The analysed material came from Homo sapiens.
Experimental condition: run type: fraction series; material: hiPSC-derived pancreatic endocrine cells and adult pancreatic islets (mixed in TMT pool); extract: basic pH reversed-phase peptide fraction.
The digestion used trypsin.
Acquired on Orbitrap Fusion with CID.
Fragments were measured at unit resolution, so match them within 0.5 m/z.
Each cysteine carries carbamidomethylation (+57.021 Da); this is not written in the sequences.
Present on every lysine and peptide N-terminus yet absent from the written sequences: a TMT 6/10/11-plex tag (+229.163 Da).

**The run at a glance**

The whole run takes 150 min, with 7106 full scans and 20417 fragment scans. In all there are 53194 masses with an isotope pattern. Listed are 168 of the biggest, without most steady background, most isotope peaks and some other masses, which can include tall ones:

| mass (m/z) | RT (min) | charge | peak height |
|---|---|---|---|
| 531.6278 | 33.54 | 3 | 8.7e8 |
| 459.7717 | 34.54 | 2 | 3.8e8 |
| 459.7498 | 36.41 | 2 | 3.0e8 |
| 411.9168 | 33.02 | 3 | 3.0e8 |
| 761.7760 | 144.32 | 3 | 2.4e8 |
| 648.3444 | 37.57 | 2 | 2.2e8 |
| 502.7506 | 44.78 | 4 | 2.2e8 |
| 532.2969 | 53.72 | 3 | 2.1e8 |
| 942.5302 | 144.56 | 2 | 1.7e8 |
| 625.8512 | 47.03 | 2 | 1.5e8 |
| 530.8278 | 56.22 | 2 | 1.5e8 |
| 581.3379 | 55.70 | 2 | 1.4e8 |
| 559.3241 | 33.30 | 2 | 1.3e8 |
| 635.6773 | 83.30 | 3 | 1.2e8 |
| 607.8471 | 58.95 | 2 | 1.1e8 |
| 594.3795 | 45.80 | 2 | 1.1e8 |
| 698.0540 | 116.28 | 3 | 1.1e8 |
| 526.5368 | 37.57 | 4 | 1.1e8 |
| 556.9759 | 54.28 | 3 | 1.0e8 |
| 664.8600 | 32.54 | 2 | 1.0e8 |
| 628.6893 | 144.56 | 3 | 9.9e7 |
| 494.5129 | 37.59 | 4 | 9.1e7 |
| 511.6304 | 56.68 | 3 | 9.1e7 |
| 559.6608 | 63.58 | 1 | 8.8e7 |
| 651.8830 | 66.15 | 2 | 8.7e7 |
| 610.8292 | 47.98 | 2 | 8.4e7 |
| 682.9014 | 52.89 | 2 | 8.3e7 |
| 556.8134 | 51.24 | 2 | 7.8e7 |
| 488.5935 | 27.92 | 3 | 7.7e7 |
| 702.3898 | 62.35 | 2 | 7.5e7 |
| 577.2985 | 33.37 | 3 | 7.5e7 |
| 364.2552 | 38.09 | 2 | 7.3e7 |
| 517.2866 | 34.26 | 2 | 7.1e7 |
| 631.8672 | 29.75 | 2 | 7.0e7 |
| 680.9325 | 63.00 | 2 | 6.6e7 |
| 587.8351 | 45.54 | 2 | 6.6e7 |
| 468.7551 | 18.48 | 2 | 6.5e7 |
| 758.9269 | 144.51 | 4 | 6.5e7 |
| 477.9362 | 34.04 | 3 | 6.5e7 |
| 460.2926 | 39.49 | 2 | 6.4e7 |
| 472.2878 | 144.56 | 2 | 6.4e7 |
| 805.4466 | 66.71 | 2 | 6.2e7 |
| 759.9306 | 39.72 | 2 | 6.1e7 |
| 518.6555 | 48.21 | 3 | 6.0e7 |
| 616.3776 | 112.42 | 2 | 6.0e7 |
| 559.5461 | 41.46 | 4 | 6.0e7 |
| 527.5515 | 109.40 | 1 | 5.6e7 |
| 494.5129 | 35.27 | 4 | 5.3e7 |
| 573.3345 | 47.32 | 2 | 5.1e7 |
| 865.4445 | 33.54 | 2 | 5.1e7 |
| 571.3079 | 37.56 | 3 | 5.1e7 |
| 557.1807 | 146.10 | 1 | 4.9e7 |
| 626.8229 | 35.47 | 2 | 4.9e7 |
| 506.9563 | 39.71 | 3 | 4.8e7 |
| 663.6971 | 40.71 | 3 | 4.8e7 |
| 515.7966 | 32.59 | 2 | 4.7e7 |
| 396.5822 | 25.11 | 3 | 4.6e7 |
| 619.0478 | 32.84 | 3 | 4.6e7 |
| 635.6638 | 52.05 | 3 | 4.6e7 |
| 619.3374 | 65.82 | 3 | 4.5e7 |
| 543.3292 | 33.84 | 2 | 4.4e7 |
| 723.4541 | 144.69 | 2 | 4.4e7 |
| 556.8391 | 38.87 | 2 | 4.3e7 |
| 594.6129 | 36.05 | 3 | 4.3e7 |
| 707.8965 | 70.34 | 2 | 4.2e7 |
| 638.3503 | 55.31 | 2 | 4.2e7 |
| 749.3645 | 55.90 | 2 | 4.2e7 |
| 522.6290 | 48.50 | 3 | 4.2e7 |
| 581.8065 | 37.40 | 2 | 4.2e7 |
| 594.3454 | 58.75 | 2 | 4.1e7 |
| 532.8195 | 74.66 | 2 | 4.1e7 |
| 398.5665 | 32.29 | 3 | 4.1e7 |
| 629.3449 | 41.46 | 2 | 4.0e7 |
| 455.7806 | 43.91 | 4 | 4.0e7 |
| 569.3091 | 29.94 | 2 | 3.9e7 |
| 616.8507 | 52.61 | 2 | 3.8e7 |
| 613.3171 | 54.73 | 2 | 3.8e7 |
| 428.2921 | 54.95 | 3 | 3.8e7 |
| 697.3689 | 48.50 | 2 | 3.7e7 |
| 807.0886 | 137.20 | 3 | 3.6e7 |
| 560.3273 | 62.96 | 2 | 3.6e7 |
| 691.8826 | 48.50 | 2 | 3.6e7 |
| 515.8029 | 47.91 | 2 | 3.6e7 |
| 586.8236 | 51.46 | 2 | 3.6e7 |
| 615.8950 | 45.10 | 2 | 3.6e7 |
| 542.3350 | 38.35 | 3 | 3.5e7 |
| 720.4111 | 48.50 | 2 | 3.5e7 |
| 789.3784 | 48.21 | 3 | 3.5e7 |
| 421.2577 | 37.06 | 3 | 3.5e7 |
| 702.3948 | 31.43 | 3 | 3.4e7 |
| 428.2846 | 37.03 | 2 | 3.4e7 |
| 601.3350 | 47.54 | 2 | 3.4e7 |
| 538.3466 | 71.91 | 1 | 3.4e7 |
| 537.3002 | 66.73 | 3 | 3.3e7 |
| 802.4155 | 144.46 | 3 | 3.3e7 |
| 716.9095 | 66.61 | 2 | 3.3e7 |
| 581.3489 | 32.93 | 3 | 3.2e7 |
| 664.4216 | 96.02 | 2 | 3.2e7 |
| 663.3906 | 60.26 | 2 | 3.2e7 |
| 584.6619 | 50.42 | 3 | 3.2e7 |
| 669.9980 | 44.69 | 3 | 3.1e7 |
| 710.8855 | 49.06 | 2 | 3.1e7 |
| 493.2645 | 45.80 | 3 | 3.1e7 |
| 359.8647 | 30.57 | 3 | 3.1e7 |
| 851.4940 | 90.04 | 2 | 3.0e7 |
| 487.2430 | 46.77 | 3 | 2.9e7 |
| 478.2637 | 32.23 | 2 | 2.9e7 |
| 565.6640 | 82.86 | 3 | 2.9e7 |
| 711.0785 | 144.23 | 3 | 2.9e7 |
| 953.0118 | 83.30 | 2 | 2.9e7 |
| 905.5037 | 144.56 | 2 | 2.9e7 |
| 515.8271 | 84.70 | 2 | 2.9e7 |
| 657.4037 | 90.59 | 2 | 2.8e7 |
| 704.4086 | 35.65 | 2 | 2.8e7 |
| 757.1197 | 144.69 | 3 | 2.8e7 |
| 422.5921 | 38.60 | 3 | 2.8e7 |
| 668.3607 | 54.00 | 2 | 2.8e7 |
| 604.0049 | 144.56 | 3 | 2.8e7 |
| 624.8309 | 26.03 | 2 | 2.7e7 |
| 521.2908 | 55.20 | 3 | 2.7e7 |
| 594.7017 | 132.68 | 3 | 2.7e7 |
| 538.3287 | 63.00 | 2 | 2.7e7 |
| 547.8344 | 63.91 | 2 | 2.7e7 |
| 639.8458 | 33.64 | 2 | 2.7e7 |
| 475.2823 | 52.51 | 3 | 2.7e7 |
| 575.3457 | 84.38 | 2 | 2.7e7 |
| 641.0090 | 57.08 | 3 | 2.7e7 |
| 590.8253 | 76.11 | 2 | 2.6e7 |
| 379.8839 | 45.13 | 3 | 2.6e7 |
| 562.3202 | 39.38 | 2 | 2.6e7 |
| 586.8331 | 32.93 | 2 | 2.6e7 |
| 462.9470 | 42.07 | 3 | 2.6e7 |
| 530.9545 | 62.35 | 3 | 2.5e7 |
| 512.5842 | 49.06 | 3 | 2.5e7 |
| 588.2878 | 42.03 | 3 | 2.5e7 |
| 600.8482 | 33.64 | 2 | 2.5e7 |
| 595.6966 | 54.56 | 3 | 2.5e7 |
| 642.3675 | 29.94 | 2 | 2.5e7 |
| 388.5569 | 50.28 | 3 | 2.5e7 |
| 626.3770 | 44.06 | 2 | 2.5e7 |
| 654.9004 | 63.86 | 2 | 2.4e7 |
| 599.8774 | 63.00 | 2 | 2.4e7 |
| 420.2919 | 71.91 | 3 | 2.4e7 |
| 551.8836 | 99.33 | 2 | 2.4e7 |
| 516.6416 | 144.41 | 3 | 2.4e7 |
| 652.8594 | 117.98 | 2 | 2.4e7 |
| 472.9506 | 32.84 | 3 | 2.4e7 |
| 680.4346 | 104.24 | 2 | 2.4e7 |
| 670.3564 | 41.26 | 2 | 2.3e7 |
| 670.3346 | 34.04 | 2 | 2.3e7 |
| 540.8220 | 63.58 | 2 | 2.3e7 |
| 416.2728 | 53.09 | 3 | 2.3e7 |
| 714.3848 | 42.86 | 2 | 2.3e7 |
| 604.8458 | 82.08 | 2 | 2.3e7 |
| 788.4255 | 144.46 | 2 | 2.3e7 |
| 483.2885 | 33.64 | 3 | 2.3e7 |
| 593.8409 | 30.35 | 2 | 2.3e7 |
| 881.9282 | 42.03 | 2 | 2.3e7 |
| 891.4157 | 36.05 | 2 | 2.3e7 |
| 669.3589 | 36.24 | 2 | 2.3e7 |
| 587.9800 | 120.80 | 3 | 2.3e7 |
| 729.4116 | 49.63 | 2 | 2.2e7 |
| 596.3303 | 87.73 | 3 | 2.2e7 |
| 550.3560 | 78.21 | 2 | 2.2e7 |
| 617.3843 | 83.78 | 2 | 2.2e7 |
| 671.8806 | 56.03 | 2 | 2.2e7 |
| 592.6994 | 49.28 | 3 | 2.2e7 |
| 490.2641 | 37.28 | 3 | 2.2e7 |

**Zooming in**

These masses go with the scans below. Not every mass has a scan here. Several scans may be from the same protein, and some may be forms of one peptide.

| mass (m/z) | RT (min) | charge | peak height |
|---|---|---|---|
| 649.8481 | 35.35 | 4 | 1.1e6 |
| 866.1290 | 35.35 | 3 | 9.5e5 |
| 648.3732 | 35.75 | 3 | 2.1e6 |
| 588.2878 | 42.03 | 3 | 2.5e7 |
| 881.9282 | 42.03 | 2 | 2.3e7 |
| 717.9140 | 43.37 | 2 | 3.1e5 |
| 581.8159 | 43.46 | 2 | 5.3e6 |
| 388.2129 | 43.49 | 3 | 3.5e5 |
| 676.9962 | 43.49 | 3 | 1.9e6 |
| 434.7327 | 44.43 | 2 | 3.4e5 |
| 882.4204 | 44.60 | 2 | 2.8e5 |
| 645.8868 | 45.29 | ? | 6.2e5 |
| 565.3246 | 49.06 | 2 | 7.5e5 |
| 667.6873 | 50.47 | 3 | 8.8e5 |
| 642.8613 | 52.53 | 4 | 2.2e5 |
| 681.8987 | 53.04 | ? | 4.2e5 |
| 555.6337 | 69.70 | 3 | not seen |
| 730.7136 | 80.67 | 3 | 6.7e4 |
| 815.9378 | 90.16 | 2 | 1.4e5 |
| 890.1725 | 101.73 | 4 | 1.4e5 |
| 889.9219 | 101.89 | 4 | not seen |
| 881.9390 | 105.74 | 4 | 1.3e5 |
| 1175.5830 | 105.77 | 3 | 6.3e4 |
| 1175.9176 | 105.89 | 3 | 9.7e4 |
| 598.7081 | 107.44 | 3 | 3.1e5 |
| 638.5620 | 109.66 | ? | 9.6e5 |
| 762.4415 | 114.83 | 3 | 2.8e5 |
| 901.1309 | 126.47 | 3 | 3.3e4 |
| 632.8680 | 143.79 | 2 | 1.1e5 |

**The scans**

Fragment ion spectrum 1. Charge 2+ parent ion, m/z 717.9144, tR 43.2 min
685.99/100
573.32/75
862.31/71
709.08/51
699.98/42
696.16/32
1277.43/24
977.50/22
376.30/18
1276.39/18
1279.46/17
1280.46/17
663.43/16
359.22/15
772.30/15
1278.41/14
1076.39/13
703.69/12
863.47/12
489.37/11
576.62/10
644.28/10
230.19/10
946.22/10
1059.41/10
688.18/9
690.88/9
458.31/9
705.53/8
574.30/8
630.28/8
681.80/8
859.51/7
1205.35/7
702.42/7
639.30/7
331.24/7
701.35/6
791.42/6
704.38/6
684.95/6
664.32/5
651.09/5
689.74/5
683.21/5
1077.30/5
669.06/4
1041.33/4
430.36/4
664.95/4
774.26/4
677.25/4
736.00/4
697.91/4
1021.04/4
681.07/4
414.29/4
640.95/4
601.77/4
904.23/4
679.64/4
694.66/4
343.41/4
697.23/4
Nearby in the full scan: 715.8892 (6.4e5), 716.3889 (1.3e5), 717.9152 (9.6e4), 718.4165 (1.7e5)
First choice: EVDAQSSLK - 99%
Source protein: Nesprin-1 (SYNE1, Q8NF91)
Matched peaks: a1 (331.24) | b1 (359.22) | y1 (376.30) | a2 (430.36) | b2 (458.31) | y2 (489.37) | b3 (573.32) | b3 M+1 (574.30) | y3 (576.62) | b4 (644.28) | y4 (663.43) | y4 M+1 (664.32) | parent-18^2+ (709.08) | b5 (772.30) | y5 (791.42) | b6 (859.51) | y6 (862.31) | y6 M+1 (863.47) | b7 (946.22) | y7 (977.50) | b8 (1059.41) | y8 (1076.39) | y8 M+1 (1077.30)

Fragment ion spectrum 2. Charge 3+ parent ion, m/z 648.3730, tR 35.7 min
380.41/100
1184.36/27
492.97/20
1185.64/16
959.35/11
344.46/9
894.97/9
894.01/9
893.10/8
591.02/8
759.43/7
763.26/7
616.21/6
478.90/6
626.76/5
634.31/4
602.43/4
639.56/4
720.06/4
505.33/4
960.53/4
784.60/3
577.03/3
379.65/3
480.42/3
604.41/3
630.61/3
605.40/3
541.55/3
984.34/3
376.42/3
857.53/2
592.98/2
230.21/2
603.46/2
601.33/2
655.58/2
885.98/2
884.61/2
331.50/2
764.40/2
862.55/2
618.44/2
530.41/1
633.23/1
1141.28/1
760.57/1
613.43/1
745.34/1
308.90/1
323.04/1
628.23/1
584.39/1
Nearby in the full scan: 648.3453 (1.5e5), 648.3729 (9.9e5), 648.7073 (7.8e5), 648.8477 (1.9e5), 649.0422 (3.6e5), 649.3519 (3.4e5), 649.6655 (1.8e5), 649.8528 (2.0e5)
First choice: GKDPQPVEEEK - 99%
Source protein: Small integral membrane protein 12 (SMIM12, Q96EX1)
Matched peaks: b3^2+ (380.41) | y6^2+ (480.42) | b5^2+ (492.97) | y2 (505.33) | b6^2+ (541.55) | b7^2+ (591.02) | y8^2+ (592.98) | y3 (634.31) | b9^2+ (720.06) | b3 (759.43) | b3 M+1 (760.57) | y4 (763.26) | y4 M+1 (764.40) | b10^2+ (784.60) | y6 (959.35) | y6 M+1 (960.53) | b5 (984.34) | y8 (1184.36)

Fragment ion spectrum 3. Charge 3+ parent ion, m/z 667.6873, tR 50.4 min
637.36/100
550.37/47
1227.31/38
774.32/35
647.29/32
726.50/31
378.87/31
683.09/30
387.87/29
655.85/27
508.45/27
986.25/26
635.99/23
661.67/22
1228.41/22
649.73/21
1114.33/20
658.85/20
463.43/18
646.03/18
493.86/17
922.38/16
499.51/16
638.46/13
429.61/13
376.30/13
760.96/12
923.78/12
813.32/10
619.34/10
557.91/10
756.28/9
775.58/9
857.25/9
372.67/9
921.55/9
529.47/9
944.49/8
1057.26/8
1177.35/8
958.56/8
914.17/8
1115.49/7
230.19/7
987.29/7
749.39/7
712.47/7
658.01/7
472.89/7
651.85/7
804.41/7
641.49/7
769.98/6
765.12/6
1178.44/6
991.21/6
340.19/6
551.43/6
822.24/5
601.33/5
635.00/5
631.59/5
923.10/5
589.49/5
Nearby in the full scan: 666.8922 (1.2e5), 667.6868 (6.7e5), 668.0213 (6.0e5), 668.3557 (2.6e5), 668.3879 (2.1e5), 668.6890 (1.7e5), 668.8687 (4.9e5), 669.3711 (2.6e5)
First choice: EQCPLEAGLHSSSK - 99%
Source protein: Supervillin (SVIL, O95425)
Matched peaks: y1 (376.30) | y5^2+ (387.87) | y2 (463.43) | y7^2+ (472.89) | b6^2+ (493.86) | y8^2+ (508.45) | b7^2+ (529.47) | y3 (550.37) | y3 M+1 (551.43) | b8^2+ (557.91) | a3 or y4-18 (619.34) | y4 (637.36) | y4 M+1 (638.46) | b3 (647.29) | parent-18^3+ (661.67) | b10^2+ (683.09) | b11^2+ (726.50) | y5-18 (756.28) | b12-18^2+ (760.96) | b12^2+ (769.98) | y5 (774.32) | b13-18^2+ (804.41) | y13^2+ (822.24) | b5 (857.25) | y7 (944.49) | b6 (986.25) | b6 M+1 (987.29) | b7 (1057.26) | b8 (1114.33) | b8 M+1 (1115.49) | b9 (1227.31) | b9 M+1 (1228.41)

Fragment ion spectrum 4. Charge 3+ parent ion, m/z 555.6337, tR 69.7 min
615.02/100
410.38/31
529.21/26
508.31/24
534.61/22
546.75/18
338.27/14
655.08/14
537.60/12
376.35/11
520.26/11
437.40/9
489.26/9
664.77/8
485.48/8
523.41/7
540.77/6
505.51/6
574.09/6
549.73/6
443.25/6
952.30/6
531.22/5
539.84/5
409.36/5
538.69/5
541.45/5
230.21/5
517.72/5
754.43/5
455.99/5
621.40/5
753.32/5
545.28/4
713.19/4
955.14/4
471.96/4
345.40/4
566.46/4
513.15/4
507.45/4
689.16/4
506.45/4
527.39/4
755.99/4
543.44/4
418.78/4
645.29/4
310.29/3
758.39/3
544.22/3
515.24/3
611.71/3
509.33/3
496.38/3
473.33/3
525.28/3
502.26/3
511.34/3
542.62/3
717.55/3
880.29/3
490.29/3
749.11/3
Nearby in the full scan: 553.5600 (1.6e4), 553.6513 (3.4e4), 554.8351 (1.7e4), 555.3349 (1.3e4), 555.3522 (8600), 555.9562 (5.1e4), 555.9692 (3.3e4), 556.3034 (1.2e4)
First choice: not identified

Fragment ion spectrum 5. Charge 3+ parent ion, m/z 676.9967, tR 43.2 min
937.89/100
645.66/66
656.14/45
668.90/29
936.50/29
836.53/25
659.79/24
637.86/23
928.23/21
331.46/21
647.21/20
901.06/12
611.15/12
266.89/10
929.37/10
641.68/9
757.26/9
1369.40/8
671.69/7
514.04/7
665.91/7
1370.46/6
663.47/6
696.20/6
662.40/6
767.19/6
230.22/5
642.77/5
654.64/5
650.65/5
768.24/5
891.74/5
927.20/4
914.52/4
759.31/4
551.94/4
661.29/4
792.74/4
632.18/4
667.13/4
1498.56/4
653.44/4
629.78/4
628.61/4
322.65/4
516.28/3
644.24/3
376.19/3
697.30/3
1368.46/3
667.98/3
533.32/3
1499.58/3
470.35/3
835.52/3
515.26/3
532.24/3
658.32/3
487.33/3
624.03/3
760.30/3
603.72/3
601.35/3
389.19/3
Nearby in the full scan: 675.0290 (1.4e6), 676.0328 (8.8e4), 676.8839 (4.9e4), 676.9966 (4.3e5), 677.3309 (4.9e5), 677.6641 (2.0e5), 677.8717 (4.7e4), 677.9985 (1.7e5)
First choice: ESSYACYYDEKR - 90%
Source protein: Legumain (LGMN, Q99538)
Matched peaks: y2^2+ (266.89) | y3^2+ (331.46) | y5^2+ (470.35) | y2 (532.24) | b3 (533.32) | y3 (661.29) | b4 (696.20) | b4 M+1 (697.30) | b5 (767.19) | b11^2+ (928.23) | b9 (1368.46)

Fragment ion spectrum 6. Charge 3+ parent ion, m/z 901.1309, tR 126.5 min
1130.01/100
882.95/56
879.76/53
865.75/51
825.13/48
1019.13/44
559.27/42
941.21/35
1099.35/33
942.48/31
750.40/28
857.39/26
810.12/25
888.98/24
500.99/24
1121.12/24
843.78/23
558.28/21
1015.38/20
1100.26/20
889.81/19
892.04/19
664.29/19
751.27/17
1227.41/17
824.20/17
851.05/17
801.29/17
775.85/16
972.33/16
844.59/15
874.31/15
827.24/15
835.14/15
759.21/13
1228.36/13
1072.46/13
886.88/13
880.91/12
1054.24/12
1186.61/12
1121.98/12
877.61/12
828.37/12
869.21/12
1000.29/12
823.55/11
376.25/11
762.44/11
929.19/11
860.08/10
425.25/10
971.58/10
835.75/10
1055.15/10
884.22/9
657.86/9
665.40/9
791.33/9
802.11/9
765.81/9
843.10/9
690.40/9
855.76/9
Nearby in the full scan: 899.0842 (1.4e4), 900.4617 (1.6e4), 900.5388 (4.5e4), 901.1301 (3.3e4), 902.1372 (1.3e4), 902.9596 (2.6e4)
First choice: SDQLQQAVQSQGFINYCQK with an M+1 precursor - 75% or SDQLQQAVQSQGFIN[+0.9840]YCQK - 5% or SDQLQQAVQSQ[+0.9840]GFINYCQK - 5% or something else - 15%
Source protein: Protein transport protein Sec31A (SEC31A, O94979)
Matched peaks (top candidate): y1 (376.25) | b10^2+ (657.86) | y3 (664.29) | y3 M+1 (665.40) | b12^2+ (750.40) | b5 or y11^2+ (801.29) | y4 (827.24) | y12^2+ (851.05) | b6 (929.19) | y5 (941.21) | b7 (1000.29) | b16^2+ (1019.13) | y6 (1054.24) | y6 M+1 (1055.15) | b8 or b17^2+ (1099.35) | b9 (1227.41) | b9 M+1 (1228.36)

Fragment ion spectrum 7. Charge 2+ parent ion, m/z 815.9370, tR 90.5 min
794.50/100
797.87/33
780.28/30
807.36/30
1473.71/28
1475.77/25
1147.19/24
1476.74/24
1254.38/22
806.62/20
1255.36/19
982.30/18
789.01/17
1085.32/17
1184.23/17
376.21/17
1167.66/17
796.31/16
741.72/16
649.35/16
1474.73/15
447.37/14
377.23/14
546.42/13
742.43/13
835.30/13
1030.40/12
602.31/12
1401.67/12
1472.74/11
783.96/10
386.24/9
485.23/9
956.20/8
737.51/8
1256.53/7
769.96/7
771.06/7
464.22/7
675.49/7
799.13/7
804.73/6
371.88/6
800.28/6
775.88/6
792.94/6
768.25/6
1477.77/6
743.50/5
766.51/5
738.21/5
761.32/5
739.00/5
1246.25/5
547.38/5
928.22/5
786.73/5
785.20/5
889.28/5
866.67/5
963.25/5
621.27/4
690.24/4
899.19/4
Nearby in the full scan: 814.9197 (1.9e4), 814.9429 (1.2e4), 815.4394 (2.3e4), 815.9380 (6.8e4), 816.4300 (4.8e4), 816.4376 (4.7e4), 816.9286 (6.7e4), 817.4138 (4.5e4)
First choice: FSGQFCEVAK - 99%
Source protein: Protein crumbs homolog 2 (CRB2, Q5IJ48)
Matched peaks: y1 (376.21) | y2 (447.37) | b2 (464.22) | y3 (546.42) | y3 M+1 (547.38) | a4 (621.27) | b4 (649.35) | y4 (675.49) | a5 (768.25) | b5 (796.31) | parent-18^2+ (806.62) | y5 (835.30) | b6 (956.20) | y6 (982.30) | b7 (1085.32) | y8 (1167.66) | y9 (1254.38) | y9 M+1 (1255.36)

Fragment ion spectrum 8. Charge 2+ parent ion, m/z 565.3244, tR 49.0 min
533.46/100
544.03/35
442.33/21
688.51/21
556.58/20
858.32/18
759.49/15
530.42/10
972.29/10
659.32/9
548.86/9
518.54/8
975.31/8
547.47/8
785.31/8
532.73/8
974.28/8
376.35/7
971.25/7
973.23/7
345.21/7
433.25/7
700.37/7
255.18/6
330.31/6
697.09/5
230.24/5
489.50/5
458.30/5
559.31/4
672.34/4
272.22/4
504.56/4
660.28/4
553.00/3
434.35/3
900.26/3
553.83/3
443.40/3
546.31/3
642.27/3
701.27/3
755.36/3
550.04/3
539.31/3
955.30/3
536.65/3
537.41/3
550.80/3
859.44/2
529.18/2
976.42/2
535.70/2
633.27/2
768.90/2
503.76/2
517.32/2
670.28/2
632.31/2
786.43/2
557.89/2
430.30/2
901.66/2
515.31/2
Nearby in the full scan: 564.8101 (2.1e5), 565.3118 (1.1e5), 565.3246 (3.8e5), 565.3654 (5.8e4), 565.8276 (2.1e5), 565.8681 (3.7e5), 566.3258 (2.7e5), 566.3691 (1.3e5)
First choice: DLTEAVPR - 99%
Source protein: Myotubularin (MTM1, Q13496)
Matched peaks: y2-17 (255.18) | y2 (272.22) | b1 (345.21) | a2 (430.30) | y4 (442.33) | y4 M+1 (443.40) | b2 (458.30) | parent-18^2+ (556.58) | b3 (559.31) | y6 (672.34) | b4 (688.51) | b5 (759.49) | b6 (858.32) | b6 M+1 (859.44)

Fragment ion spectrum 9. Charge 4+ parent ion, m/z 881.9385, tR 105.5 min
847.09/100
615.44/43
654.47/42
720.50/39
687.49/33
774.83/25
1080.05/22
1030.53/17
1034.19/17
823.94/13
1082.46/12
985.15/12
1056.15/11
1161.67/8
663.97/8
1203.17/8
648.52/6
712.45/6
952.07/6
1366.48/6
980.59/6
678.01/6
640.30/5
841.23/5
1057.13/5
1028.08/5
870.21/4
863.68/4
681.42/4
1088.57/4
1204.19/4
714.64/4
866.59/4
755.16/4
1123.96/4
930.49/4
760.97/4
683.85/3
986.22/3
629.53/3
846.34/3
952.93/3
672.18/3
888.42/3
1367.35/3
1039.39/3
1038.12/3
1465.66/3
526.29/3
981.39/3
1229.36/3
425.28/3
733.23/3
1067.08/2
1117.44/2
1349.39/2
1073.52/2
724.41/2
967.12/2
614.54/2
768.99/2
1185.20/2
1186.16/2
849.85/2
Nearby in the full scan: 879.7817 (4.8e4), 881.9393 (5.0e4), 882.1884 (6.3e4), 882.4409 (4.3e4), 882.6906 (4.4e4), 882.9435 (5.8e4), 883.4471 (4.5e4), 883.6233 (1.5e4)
First choice: GGAVGGEKDPPPPGTQGVVYFADDDNTYSR - 99%
Source protein: Galactosylgalactosylxylosylprotein 3-beta-glucuronosyltransferase 3 (B3GAT3, O94766)
Matched peaks: b9^2+ (615.44) | y5 (640.30) | y6 (755.16) | y7 (870.21) | b15^2+ (888.42) | y8 (985.15) | y8 M+1 (986.22) | b18^2+ (1030.53) | y9 (1056.15) | y9 M+1 (1057.13) | b19^2+ (1080.05) | b20^2+ (1161.67) | y10 (1203.17) | y10 M+1 (1204.19) | b9 (1229.36) | y11 (1366.48) | y11 M+1 (1367.35)

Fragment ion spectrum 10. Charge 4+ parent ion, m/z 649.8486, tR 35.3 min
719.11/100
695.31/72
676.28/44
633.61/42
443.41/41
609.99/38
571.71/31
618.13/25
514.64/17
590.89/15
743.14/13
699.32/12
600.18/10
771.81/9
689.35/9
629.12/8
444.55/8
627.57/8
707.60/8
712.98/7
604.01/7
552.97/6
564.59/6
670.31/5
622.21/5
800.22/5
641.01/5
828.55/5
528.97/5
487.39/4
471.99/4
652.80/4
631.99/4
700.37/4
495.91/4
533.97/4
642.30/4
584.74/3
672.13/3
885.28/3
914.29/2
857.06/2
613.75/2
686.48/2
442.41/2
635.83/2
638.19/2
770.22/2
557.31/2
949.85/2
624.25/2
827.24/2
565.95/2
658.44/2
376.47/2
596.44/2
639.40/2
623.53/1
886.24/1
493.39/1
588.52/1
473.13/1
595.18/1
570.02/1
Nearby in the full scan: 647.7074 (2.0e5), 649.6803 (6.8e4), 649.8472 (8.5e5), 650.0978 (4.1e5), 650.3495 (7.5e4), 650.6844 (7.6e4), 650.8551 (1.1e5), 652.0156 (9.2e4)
First choice: GKGAAAAAAASGAAGGGGGGAGAGAPGGGR - 99%
Source protein: Integrator complex subunit 3 (INTS3, Q68E01)
Matched peaks: y5 (443.41) | y5 M+1 (444.55) | y6 (514.64) | y7 (571.71) | b10^2+ (600.18) | b14^2+ (743.14) | b15^2+ (771.81) | b16^2+ (800.22) | b20^2+ (914.29)

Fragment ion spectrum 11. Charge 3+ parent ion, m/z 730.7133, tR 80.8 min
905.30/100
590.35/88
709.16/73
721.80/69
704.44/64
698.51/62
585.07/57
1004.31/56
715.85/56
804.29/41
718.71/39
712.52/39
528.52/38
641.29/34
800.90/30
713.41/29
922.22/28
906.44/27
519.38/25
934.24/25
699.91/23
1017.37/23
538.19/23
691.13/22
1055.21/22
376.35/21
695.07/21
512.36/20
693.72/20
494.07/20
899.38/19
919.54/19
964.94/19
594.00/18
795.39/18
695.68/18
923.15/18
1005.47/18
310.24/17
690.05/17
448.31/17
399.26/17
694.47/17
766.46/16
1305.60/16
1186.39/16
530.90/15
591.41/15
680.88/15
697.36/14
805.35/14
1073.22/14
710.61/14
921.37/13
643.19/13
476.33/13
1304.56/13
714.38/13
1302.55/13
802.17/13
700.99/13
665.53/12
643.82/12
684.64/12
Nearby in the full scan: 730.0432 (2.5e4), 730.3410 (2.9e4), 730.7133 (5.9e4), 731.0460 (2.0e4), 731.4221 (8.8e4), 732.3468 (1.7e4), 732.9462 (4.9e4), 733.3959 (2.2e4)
First choice: TTGTPPDSSLVTYELHSR - 99%
Source protein: Dynactin subunit 2 (DCTN2, Q13561)
Matched peaks: y3 (399.26) | y4 (512.36) | b4 (590.35) | b4 M+1 (591.41) | b10^2+ or y10-18^2+ (594.00) | y5 (641.29) | b11^2+ (643.19) | b12^2+ (693.72) | b13-18^2+ or b6-18 (766.46) | y14^2+ (800.90) | y6 (804.29) | y6 M+1 (805.35) | b7 (899.38) | y7 (905.30) | y7 M+1 (906.44) | b16^2+ (964.94) | y8 (1004.31) | y8 M+1 (1005.47) | b10 (1186.39)

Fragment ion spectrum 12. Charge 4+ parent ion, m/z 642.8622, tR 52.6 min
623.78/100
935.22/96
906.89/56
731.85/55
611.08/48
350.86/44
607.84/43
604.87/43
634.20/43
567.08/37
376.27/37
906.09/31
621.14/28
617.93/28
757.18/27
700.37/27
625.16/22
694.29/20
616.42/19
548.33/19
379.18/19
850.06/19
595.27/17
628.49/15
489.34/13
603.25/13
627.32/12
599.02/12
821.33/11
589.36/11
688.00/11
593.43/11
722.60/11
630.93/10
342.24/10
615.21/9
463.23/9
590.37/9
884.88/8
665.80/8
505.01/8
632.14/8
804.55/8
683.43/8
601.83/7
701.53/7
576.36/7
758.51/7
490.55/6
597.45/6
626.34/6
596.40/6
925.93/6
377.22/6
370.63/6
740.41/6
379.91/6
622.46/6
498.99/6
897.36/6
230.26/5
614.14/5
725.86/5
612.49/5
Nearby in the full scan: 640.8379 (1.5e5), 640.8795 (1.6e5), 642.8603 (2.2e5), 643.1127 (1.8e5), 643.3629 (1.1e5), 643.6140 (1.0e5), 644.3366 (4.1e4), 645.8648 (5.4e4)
First choice: HATEQEKTEEGLGPNIK - 99%
Source protein: Dolichyl-diphosphooligosaccharide--protein glycosyltransferase subunit STT3B (STT3B, Q8TCJ2)
Matched peaks: y4^2+ (350.86) | y1 (376.27) | y1 M+1 (377.22) | y5^2+ (379.18) | b6^2+ (463.23) | y2 (489.34) | b11^3+ (567.08) | y9^2+ (593.43) | y3 (603.25) | b12^3+ (604.87) | b13^3+ (623.78) | b15^3+ (694.29) | y4 (700.37) | y4 M+1 (701.53) | b16^3+ (731.85) | y5-17 (740.41) | b9^2+ or y5 (757.18) | b10^2+ (821.33) | b11^2+ (850.06) | b12^2+ (906.89) | b13^2+ (935.22)

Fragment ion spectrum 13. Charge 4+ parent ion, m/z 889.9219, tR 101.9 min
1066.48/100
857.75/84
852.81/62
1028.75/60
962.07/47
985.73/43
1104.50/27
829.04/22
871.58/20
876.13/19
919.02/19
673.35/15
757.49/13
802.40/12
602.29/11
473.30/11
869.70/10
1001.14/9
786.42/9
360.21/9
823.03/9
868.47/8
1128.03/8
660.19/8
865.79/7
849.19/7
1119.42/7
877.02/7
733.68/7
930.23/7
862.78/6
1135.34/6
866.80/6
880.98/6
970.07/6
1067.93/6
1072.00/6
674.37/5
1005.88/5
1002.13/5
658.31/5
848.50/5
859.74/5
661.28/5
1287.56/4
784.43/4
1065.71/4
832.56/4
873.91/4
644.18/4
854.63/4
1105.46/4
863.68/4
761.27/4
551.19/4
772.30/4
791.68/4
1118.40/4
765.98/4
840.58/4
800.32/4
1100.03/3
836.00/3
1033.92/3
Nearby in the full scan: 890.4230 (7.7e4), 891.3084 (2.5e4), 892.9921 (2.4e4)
First choice: RKQDDADQDM[+15.9949]MMAGMASQAAQEAEINAR - 30% or RKQDDADQDMM[+15.9949]MAGMASQAAQEAEINAR - 30% or RKQDDADQDMMM[+15.9949]AGMASQAAQEAEINAR - 25% or RKQDDADQDMMMAGM[+15.9949]ASQAAQEAEINAR - 10%
The site of the modification is ambiguous.
Source protein: Laminin subunit gamma-1 (LAMC1, P11047)
Matched peaks (top candidate): y3 (360.21) | y4 (473.30) | y5 (602.29) | y6 (673.35) | y6 M+1 (674.37) | y7-18 (784.43) | b17^3+ (786.42) | y7 (802.40) | b18^3+ (829.04) | b19^3+ (852.81) | b3-17 (854.63) | b3 (871.58) | b22^3+ (962.07) | b23^3+ (985.73) | b24^3+ (1028.75) | b25^3+ (1066.48) | b15^2+ (1100.03) | b26^3+ (1104.50)

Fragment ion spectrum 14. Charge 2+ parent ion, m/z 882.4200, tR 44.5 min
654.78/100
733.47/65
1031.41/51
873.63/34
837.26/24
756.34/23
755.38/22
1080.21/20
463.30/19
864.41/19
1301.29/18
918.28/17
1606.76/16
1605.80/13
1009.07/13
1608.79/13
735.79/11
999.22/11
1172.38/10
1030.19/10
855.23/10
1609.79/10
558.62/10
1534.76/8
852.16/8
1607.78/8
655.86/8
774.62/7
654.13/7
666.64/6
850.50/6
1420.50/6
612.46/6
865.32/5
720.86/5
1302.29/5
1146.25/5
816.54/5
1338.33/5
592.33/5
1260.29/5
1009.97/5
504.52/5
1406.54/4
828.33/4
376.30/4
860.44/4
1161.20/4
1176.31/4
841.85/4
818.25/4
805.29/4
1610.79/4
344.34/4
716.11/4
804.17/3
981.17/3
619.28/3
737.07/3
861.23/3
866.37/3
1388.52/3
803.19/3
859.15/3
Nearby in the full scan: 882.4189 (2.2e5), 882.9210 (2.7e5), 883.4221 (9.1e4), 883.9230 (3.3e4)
First choice: NCNDFQ[+0.9840]YESK - 90%
Source protein: 14-3-3 protein eta (YWHAH, Q04917)
Matched peaks: y1 (376.30) | y2 (463.30) | y3 (592.33) | b4-17 (716.11) | b4 (733.47) | y4 (755.38) | parent-18^2+ (873.63) | y6 (1031.41) | b7 (1172.38) | b8 (1301.29) | b8 M+1 (1302.29) | b9 (1388.52) | y9 (1420.50)

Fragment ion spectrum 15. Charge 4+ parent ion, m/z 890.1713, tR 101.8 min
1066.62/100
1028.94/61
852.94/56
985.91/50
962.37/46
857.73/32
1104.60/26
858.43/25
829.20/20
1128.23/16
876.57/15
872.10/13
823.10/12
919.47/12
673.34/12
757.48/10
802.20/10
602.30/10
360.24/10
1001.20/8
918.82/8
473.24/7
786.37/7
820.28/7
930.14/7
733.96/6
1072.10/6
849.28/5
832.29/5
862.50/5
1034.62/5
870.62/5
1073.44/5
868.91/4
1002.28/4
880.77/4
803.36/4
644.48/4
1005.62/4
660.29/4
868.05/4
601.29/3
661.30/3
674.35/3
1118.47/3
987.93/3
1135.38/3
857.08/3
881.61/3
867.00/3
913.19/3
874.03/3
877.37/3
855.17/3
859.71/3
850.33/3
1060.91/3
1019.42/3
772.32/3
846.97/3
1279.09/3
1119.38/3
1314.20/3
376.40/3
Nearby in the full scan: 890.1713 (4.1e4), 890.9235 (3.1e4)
First choice: RKQDDADQDMM[+15.9949]MAGMASQAAQEAEINAR with an M+1 precursor - 60% or RKQDDADQDMM[+15.9949]MAGMASQAAQ[+0.9840]EAEINAR - 5% or something else - 35%
Source protein: Laminin subunit gamma-1 (LAMC1, P11047), if the peptide is right
Matched peaks (top candidate): y3 (360.24) | y4 (473.24) | y5 (602.30) | y6 (673.34) | y6 M+1 (674.35) | b16^3+ (757.48) | y7 (802.20) | y7 M+1 (803.36) | b18^3+ (829.20) | b19^3+ (852.94) | b20^3+ (876.57) | b21^3+ (919.47) | b22^3+ (962.37) | b23^3+ (985.91) | y9 (1001.20) | y9 M+1 (1002.28) | b24^3+ (1028.94) | b14^2+ (1034.62) | b25^3+ (1066.62) | b26^3+ (1104.60) | b27^3+ (1128.23) | b20^2+ (1314.20)

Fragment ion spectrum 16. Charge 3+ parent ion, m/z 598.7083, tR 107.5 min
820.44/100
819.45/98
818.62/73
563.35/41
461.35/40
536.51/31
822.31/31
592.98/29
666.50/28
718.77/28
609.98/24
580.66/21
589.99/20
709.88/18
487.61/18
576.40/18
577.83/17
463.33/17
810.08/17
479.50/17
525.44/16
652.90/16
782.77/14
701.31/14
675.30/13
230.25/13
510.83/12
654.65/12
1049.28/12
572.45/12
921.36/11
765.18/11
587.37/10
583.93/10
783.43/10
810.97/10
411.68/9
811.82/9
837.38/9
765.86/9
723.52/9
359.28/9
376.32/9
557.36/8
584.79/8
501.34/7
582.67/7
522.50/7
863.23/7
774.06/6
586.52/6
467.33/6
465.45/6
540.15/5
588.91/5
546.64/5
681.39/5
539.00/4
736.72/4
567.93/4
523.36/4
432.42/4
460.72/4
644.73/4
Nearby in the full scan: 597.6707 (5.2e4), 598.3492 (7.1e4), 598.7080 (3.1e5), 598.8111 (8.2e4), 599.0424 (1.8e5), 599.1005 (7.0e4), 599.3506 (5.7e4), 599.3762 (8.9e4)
First choice: EQIKNFLSK - 99%
Source protein: Nucleoporin NDC1 (NDC1, Q9BTX1)
Matched peaks: b1 (359.28) | y1 (376.32) | y2 (463.33) | b4^2+ or y8^3+ (479.50) | b5^2+ (536.51) | a3 (572.45) | y3 (576.40) | y6-18^2+ (588.91) | parent-18^3+ (592.98) | b6^2+ (609.98) | y7^2+ (654.65) | b7^2+ (666.50) | y8^2+ (718.77) | y4 (723.52) | y5 (837.38)

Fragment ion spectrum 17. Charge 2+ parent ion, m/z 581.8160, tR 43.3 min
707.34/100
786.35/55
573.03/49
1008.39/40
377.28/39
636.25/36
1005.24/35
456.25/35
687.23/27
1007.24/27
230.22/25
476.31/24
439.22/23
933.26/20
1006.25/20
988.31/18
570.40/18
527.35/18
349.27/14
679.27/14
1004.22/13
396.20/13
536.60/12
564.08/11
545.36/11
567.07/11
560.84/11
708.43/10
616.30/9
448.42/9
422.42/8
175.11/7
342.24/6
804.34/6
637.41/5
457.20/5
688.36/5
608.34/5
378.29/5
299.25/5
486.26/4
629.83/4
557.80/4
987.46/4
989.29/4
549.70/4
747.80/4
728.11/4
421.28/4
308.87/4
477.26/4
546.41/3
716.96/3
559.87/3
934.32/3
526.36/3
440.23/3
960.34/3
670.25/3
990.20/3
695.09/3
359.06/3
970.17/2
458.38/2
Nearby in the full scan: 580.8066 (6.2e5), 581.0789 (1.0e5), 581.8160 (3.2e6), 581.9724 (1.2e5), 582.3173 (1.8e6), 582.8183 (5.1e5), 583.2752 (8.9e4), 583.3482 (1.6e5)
First choice: FVCAPPSR - 99%
Source protein: Nuclear pore membrane glycoprotein 210 (NUP210, Q8TEM1)
Matched peaks: y1 (175.11) | y3-17 (342.24) | a1 (349.27) | y3 (359.06) | b1 (377.28) | b1 M+1 (378.29) | y4-17 (439.22) | y4-17 M+1 (440.23) | a2 (448.42) | y4 (456.25) | y4 M+1 (457.20) | b2 (476.31) | b2 M+1 (477.26) | y5 (527.35) | parent-18^2+ (573.03) | a3 (608.34) | b3 (636.25) | b3 M+1 (637.41) | y6-17 (670.25) | y6 (687.23) | y6 M+1 (688.36) | b4 (707.34) | b4 M+1 (708.43) | y7 (786.35) | b5 (804.34) | b7 (988.31) | b7 M+1 (989.29)

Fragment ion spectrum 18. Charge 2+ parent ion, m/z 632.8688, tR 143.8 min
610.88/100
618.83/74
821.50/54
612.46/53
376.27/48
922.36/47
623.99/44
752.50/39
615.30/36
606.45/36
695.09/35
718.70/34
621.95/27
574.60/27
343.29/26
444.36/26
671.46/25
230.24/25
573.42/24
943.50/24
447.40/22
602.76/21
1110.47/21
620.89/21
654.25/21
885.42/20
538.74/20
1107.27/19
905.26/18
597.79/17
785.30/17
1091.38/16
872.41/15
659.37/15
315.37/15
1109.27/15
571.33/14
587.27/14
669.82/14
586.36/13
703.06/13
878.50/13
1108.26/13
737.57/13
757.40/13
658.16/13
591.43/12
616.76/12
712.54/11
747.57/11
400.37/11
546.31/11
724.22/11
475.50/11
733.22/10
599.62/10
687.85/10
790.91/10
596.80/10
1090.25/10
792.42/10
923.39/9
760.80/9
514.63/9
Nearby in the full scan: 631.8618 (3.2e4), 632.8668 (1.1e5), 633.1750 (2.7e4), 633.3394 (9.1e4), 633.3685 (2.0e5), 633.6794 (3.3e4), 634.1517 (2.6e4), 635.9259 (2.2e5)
First choice: ITPLMSAFR - 95%
Source protein: Ankyrin repeat and KH domain-containing protein 1 (ANKHD1, Q8IWZ3)
Matched peaks: a1 (315.37) | b1 (343.29) | b2 (444.36) | parent-18^2+ (623.99) | b4 (654.25) | y6 (724.22) | b5 (785.30) | y7 (821.50) | b6 (872.41) | y8 (922.36) | y8 M+1 (923.39) | b7 (943.50)

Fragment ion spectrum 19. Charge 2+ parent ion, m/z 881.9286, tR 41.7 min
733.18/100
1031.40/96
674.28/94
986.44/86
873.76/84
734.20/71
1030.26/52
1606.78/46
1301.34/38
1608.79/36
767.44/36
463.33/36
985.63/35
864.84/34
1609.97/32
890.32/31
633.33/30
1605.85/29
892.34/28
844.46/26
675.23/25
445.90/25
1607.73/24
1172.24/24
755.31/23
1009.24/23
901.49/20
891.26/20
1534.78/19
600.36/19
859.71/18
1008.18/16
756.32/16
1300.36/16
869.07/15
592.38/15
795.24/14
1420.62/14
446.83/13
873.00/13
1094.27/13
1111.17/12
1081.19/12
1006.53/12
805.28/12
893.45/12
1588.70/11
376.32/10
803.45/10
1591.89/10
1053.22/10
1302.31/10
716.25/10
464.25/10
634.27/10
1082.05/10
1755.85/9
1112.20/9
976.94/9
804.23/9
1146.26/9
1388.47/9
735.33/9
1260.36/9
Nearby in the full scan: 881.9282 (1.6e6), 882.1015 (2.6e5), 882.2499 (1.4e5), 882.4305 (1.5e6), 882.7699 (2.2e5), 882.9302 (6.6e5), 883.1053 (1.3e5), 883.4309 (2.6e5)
Against scan 14, the neutral mass is about 0.98 Da lighter. Recurring here: that scan's b4, y1, y2, y3 and y4.
First choice: NCNDFQYESK - 99%
Source protein: 14-3-3 protein eta (YWHAH, Q04917)
Matched peaks: y1 (376.32) | y2 (463.33) | y2 M+1 (464.25) | y3 (592.38) | b3-18 (600.36) | b4-17 (716.25) | b4 (733.18) | y4 (755.31) | parent-18^2+ (873.00) | parent-17^2+ (873.76) | b6 (1008.18) | y6 (1030.26) | b8 (1300.36)

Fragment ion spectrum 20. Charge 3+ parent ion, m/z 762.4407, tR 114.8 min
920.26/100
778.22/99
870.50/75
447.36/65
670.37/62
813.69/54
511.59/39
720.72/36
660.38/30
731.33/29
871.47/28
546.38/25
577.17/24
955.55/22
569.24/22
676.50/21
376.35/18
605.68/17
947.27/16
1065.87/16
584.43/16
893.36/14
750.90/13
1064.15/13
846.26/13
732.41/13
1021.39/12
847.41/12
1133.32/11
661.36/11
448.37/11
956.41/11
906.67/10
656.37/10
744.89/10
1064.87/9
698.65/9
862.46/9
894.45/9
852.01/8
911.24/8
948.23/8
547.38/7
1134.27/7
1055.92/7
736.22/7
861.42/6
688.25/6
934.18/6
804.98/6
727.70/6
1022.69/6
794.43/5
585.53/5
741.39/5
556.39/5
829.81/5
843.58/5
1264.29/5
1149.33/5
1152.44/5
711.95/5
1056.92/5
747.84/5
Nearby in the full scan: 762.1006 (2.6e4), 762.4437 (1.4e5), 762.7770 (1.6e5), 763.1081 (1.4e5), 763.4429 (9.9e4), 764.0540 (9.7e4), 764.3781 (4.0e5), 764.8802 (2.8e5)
First choice: RVVPLVQMGETDANVAK - 99%
Source protein: Corrinoid adenosyltransferase MMAB (MMAB, Q96EY8)
Matched peaks: y1 (376.35) | y2 (447.36) | y2 M+1 (448.37) | b7^2+ (511.59) | y3 (546.38) | y3 M+1 (547.38) | a3 (556.39) | b8^2+ (577.17) | b3 (584.43) | b3 M+1 (585.53) | b9^2+ (605.68) | y4 (660.38) | y4 M+1 (661.36) | b10^2+ (670.37) | b11^2+ (720.72) | y5 (731.33) | y5 M+1 (732.41) | b12^2+ (778.22) | b5 (794.43) | b13^2+ (813.69) | y6 (846.26) | b14-18^2+ (861.42) | b14^2+ (870.50) | b15-18^2+ (911.24) | b15^2+ (920.26) | y7 or b16-17^2+ (947.27) | b16^2+ (955.55)

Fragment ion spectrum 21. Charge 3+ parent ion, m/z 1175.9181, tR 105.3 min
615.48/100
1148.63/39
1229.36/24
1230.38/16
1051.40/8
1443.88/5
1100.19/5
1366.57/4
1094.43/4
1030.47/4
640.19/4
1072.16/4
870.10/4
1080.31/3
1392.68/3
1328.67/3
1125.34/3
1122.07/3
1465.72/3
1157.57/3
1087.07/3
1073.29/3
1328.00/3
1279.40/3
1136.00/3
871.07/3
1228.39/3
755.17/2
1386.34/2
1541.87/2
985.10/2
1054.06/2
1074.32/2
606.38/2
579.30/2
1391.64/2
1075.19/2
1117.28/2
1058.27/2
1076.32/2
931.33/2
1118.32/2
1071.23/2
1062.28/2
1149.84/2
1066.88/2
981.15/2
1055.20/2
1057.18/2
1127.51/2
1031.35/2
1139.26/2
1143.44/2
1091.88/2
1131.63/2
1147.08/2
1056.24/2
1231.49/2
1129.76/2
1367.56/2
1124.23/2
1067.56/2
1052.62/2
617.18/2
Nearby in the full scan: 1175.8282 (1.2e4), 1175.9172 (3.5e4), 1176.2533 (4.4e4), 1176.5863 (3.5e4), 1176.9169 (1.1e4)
First choice: GGAVGGEKDPPPPGTQGVVYFADDDNTYSR with an M+1 precursor - 90%
Source protein: Galactosylgalactosylxylosylprotein 3-beta-glucuronosyltransferase 3 (B3GAT3, O94766)
Matched peaks: b9^2+ (615.48) | y5 (640.19) | y6 (755.17) | b18^2+ (1030.47) | y19^2+ (1051.40) | y20^2+ (1100.19) | y21^2+ (1148.63) | b9 (1229.36) | b9 M+1 (1230.38) | y11 (1366.57) | y11 M+1 (1367.56) | y12 (1465.72)

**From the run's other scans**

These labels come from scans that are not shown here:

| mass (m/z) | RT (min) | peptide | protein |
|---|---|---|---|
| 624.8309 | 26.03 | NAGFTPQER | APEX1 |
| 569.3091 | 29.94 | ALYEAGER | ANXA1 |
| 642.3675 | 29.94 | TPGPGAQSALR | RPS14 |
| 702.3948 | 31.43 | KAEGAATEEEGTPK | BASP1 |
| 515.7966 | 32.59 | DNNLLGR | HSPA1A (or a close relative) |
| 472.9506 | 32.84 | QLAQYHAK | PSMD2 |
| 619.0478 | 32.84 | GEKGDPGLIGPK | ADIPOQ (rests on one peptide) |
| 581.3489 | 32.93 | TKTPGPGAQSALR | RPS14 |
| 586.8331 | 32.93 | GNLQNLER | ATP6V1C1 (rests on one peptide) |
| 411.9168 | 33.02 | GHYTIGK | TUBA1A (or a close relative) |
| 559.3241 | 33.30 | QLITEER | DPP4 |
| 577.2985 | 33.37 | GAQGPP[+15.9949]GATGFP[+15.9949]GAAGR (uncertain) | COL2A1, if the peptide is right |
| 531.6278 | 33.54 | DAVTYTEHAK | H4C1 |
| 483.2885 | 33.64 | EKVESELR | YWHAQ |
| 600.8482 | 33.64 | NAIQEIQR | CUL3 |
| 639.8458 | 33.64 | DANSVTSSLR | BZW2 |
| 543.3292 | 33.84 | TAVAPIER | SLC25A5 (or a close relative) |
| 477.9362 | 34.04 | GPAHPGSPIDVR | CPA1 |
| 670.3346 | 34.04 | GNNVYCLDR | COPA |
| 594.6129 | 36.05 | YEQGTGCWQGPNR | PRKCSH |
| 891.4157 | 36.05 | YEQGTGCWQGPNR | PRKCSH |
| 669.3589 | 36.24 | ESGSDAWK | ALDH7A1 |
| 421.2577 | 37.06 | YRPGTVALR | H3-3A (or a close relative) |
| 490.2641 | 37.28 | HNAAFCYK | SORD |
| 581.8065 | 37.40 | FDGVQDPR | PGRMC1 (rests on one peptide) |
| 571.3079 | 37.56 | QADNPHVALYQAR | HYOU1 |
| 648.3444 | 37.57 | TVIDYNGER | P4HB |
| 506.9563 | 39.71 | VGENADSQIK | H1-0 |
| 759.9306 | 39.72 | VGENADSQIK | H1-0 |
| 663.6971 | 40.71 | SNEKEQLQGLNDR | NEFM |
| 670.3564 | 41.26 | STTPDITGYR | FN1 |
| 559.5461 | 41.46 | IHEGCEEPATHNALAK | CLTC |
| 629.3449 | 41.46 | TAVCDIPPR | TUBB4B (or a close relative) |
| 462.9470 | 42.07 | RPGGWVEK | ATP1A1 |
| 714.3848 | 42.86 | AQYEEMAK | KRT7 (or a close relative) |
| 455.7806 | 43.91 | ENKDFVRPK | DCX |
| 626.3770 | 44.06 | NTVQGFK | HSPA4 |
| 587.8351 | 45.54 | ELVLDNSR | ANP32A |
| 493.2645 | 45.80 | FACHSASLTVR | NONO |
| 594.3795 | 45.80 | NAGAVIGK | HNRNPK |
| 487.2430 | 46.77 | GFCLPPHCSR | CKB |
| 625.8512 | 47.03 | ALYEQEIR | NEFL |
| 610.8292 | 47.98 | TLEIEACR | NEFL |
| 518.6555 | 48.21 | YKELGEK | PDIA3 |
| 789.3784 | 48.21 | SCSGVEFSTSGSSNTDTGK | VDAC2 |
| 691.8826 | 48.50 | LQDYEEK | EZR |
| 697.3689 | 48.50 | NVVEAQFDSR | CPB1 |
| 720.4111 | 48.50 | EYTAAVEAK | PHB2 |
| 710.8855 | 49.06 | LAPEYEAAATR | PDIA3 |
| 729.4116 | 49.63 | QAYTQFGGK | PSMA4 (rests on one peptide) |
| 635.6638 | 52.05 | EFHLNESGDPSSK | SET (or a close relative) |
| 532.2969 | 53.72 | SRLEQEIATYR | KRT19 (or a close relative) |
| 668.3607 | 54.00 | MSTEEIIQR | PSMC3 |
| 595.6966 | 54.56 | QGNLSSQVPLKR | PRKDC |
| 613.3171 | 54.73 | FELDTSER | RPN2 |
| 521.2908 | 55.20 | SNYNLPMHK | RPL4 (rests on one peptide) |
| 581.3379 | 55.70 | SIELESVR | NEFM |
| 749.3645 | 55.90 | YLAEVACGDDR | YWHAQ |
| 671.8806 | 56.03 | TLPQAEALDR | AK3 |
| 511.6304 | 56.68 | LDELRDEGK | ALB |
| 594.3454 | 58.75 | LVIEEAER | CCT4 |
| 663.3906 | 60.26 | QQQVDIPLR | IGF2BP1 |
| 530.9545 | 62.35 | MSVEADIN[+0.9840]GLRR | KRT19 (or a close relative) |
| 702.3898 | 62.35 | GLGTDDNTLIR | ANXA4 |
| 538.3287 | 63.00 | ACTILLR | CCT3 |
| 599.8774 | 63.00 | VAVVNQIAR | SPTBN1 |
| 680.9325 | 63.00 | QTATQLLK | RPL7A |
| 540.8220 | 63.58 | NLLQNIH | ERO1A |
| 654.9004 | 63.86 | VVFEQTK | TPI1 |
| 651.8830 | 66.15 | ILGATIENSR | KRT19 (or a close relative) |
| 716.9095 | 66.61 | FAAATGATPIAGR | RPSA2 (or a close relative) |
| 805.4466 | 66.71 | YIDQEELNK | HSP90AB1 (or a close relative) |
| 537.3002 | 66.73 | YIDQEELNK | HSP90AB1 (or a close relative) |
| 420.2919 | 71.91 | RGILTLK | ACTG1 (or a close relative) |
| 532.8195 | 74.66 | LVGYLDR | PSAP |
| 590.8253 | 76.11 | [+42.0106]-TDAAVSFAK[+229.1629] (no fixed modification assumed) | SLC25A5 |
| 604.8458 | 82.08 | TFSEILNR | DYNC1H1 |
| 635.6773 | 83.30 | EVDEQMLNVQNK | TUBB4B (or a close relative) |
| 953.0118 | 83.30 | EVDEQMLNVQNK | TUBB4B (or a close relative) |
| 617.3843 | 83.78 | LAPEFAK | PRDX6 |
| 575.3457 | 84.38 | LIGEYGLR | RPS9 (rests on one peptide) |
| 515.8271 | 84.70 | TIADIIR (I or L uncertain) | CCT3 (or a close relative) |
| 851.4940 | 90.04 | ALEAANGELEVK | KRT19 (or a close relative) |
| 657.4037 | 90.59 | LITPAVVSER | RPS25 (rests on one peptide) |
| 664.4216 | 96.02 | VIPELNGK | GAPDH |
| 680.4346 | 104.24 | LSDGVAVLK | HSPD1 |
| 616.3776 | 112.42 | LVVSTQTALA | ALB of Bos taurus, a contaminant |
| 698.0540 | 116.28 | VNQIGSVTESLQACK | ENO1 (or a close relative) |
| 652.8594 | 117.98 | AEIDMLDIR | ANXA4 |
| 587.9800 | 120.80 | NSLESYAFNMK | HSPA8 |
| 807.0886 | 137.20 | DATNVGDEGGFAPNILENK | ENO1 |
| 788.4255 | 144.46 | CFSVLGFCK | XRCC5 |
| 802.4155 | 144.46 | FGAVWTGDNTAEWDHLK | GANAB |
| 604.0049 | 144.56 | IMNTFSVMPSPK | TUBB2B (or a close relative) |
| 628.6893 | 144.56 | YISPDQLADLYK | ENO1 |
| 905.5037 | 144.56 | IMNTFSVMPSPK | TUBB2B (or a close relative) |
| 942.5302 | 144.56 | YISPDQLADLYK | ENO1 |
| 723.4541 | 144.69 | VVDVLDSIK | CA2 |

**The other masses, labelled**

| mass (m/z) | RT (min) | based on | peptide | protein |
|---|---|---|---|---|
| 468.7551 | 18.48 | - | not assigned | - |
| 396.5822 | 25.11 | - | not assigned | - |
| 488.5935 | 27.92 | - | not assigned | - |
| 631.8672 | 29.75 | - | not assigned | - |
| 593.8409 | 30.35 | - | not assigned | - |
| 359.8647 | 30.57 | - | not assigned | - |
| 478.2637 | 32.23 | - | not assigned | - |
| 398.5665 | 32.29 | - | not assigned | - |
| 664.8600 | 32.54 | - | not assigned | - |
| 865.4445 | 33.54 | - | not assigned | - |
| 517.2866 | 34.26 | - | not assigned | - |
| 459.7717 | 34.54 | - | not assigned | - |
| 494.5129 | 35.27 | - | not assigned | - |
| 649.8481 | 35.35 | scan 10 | GKGAAAAAAASGAAGGGGGGAGAGAPGGGR | INTS3 |
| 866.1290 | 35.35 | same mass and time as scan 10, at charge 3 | GKGAAAAAAASGAAGGGGGGAGAGAPGGGR | INTS3 |
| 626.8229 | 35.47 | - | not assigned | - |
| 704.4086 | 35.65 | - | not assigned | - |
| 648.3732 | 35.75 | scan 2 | GKDPQPVEEEK | SMIM12 |
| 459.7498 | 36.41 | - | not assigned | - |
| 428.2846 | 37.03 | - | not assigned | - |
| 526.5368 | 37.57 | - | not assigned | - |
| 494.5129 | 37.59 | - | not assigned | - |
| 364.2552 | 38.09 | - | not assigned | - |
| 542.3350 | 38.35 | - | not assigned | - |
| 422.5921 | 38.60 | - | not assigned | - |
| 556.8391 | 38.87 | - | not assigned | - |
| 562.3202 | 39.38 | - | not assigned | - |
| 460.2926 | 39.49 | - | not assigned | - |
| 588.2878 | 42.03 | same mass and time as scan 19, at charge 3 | NCNDFQYESK | YWHAH |
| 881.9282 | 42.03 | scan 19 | NCNDFQYESK | YWHAH |
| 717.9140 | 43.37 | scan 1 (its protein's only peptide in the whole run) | EVDAQSSLK | SYNE1 (rests on one peptide) |
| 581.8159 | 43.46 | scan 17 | FVCAPPSR | NUP210 |
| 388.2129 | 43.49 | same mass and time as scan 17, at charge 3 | FVCAPPSR | NUP210 |
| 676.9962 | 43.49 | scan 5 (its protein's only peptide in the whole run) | ESSYACYYDEKR | LGMN (rests on one peptide) |
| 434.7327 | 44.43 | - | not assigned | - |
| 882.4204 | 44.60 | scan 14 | NCNDFQ[+0.9840]YESK | YWHAH |
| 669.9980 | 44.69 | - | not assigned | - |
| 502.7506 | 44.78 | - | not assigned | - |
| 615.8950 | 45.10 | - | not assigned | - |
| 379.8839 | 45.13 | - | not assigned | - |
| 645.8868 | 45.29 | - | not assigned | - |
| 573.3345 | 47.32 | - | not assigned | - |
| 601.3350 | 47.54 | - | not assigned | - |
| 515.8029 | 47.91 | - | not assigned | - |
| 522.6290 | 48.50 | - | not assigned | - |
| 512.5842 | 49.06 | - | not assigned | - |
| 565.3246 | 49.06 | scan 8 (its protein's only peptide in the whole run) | DLTEAVPR | MTM1 (rests on one peptide) |
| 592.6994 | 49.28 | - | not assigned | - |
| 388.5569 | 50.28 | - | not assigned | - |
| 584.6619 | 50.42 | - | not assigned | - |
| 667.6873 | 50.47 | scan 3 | EQCPLEAGLHSSSK | SVIL |
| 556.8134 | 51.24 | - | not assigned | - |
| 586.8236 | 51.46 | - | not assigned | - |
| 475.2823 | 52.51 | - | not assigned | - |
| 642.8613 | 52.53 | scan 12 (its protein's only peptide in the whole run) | HATEQEKTEEGLGPNIK | STT3B (rests on one peptide) |
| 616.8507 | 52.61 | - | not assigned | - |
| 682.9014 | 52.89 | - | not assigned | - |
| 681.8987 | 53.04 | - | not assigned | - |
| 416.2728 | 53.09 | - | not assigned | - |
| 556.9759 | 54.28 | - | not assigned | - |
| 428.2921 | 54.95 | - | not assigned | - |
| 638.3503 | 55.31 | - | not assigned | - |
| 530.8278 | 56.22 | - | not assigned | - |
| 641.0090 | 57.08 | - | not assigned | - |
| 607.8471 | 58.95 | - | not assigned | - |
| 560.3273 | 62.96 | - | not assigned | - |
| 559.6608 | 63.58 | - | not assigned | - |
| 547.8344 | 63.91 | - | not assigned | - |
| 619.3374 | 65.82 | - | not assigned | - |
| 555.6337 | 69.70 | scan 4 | not assigned | - |
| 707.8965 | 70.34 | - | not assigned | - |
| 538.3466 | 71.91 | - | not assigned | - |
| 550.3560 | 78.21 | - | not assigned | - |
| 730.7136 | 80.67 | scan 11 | TTGTPPDSSLVTYELHSR | DCTN2 |
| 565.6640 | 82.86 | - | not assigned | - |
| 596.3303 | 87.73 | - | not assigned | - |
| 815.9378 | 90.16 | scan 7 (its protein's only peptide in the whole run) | FSGQFCEVAK | CRB2 (rests on one peptide) |
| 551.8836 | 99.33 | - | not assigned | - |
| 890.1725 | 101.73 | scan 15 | RKQDDADQDMM[+15.9949]MAGMASQAAQEAEINAR with an M+1 precursor (uncertain) | LAMC1, if the peptide is right |
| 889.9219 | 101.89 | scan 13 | RKQDDADQDM[+15.9949]MMAGMASQAAQEAEINAR (site uncertain) | LAMC1 |
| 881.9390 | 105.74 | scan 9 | GGAVGGEKDPPPPGTQGVVYFADDDNTYSR | B3GAT3 |
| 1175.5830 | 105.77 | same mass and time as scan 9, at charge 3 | GGAVGGEKDPPPPGTQGVVYFADDDNTYSR | B3GAT3 |
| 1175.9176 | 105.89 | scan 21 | GGAVGGEKDPPPPGTQGVVYFADDDNTYSR with an M+1 precursor | B3GAT3 |
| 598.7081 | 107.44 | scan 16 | EQIKNFLSK | NDC1 |
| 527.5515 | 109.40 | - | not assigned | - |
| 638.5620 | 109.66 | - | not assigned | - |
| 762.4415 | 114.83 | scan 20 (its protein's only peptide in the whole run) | RVVPLVQMGETDANVAK | MMAB (rests on one peptide) |
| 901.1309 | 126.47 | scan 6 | SDQLQQAVQSQGFINYCQK with an M+1 precursor (modification uncertain) | SEC31A |
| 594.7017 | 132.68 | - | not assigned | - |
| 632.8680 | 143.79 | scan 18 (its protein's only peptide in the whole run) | ITPLMSAFR | ANKHD1 (rests on one peptide) |
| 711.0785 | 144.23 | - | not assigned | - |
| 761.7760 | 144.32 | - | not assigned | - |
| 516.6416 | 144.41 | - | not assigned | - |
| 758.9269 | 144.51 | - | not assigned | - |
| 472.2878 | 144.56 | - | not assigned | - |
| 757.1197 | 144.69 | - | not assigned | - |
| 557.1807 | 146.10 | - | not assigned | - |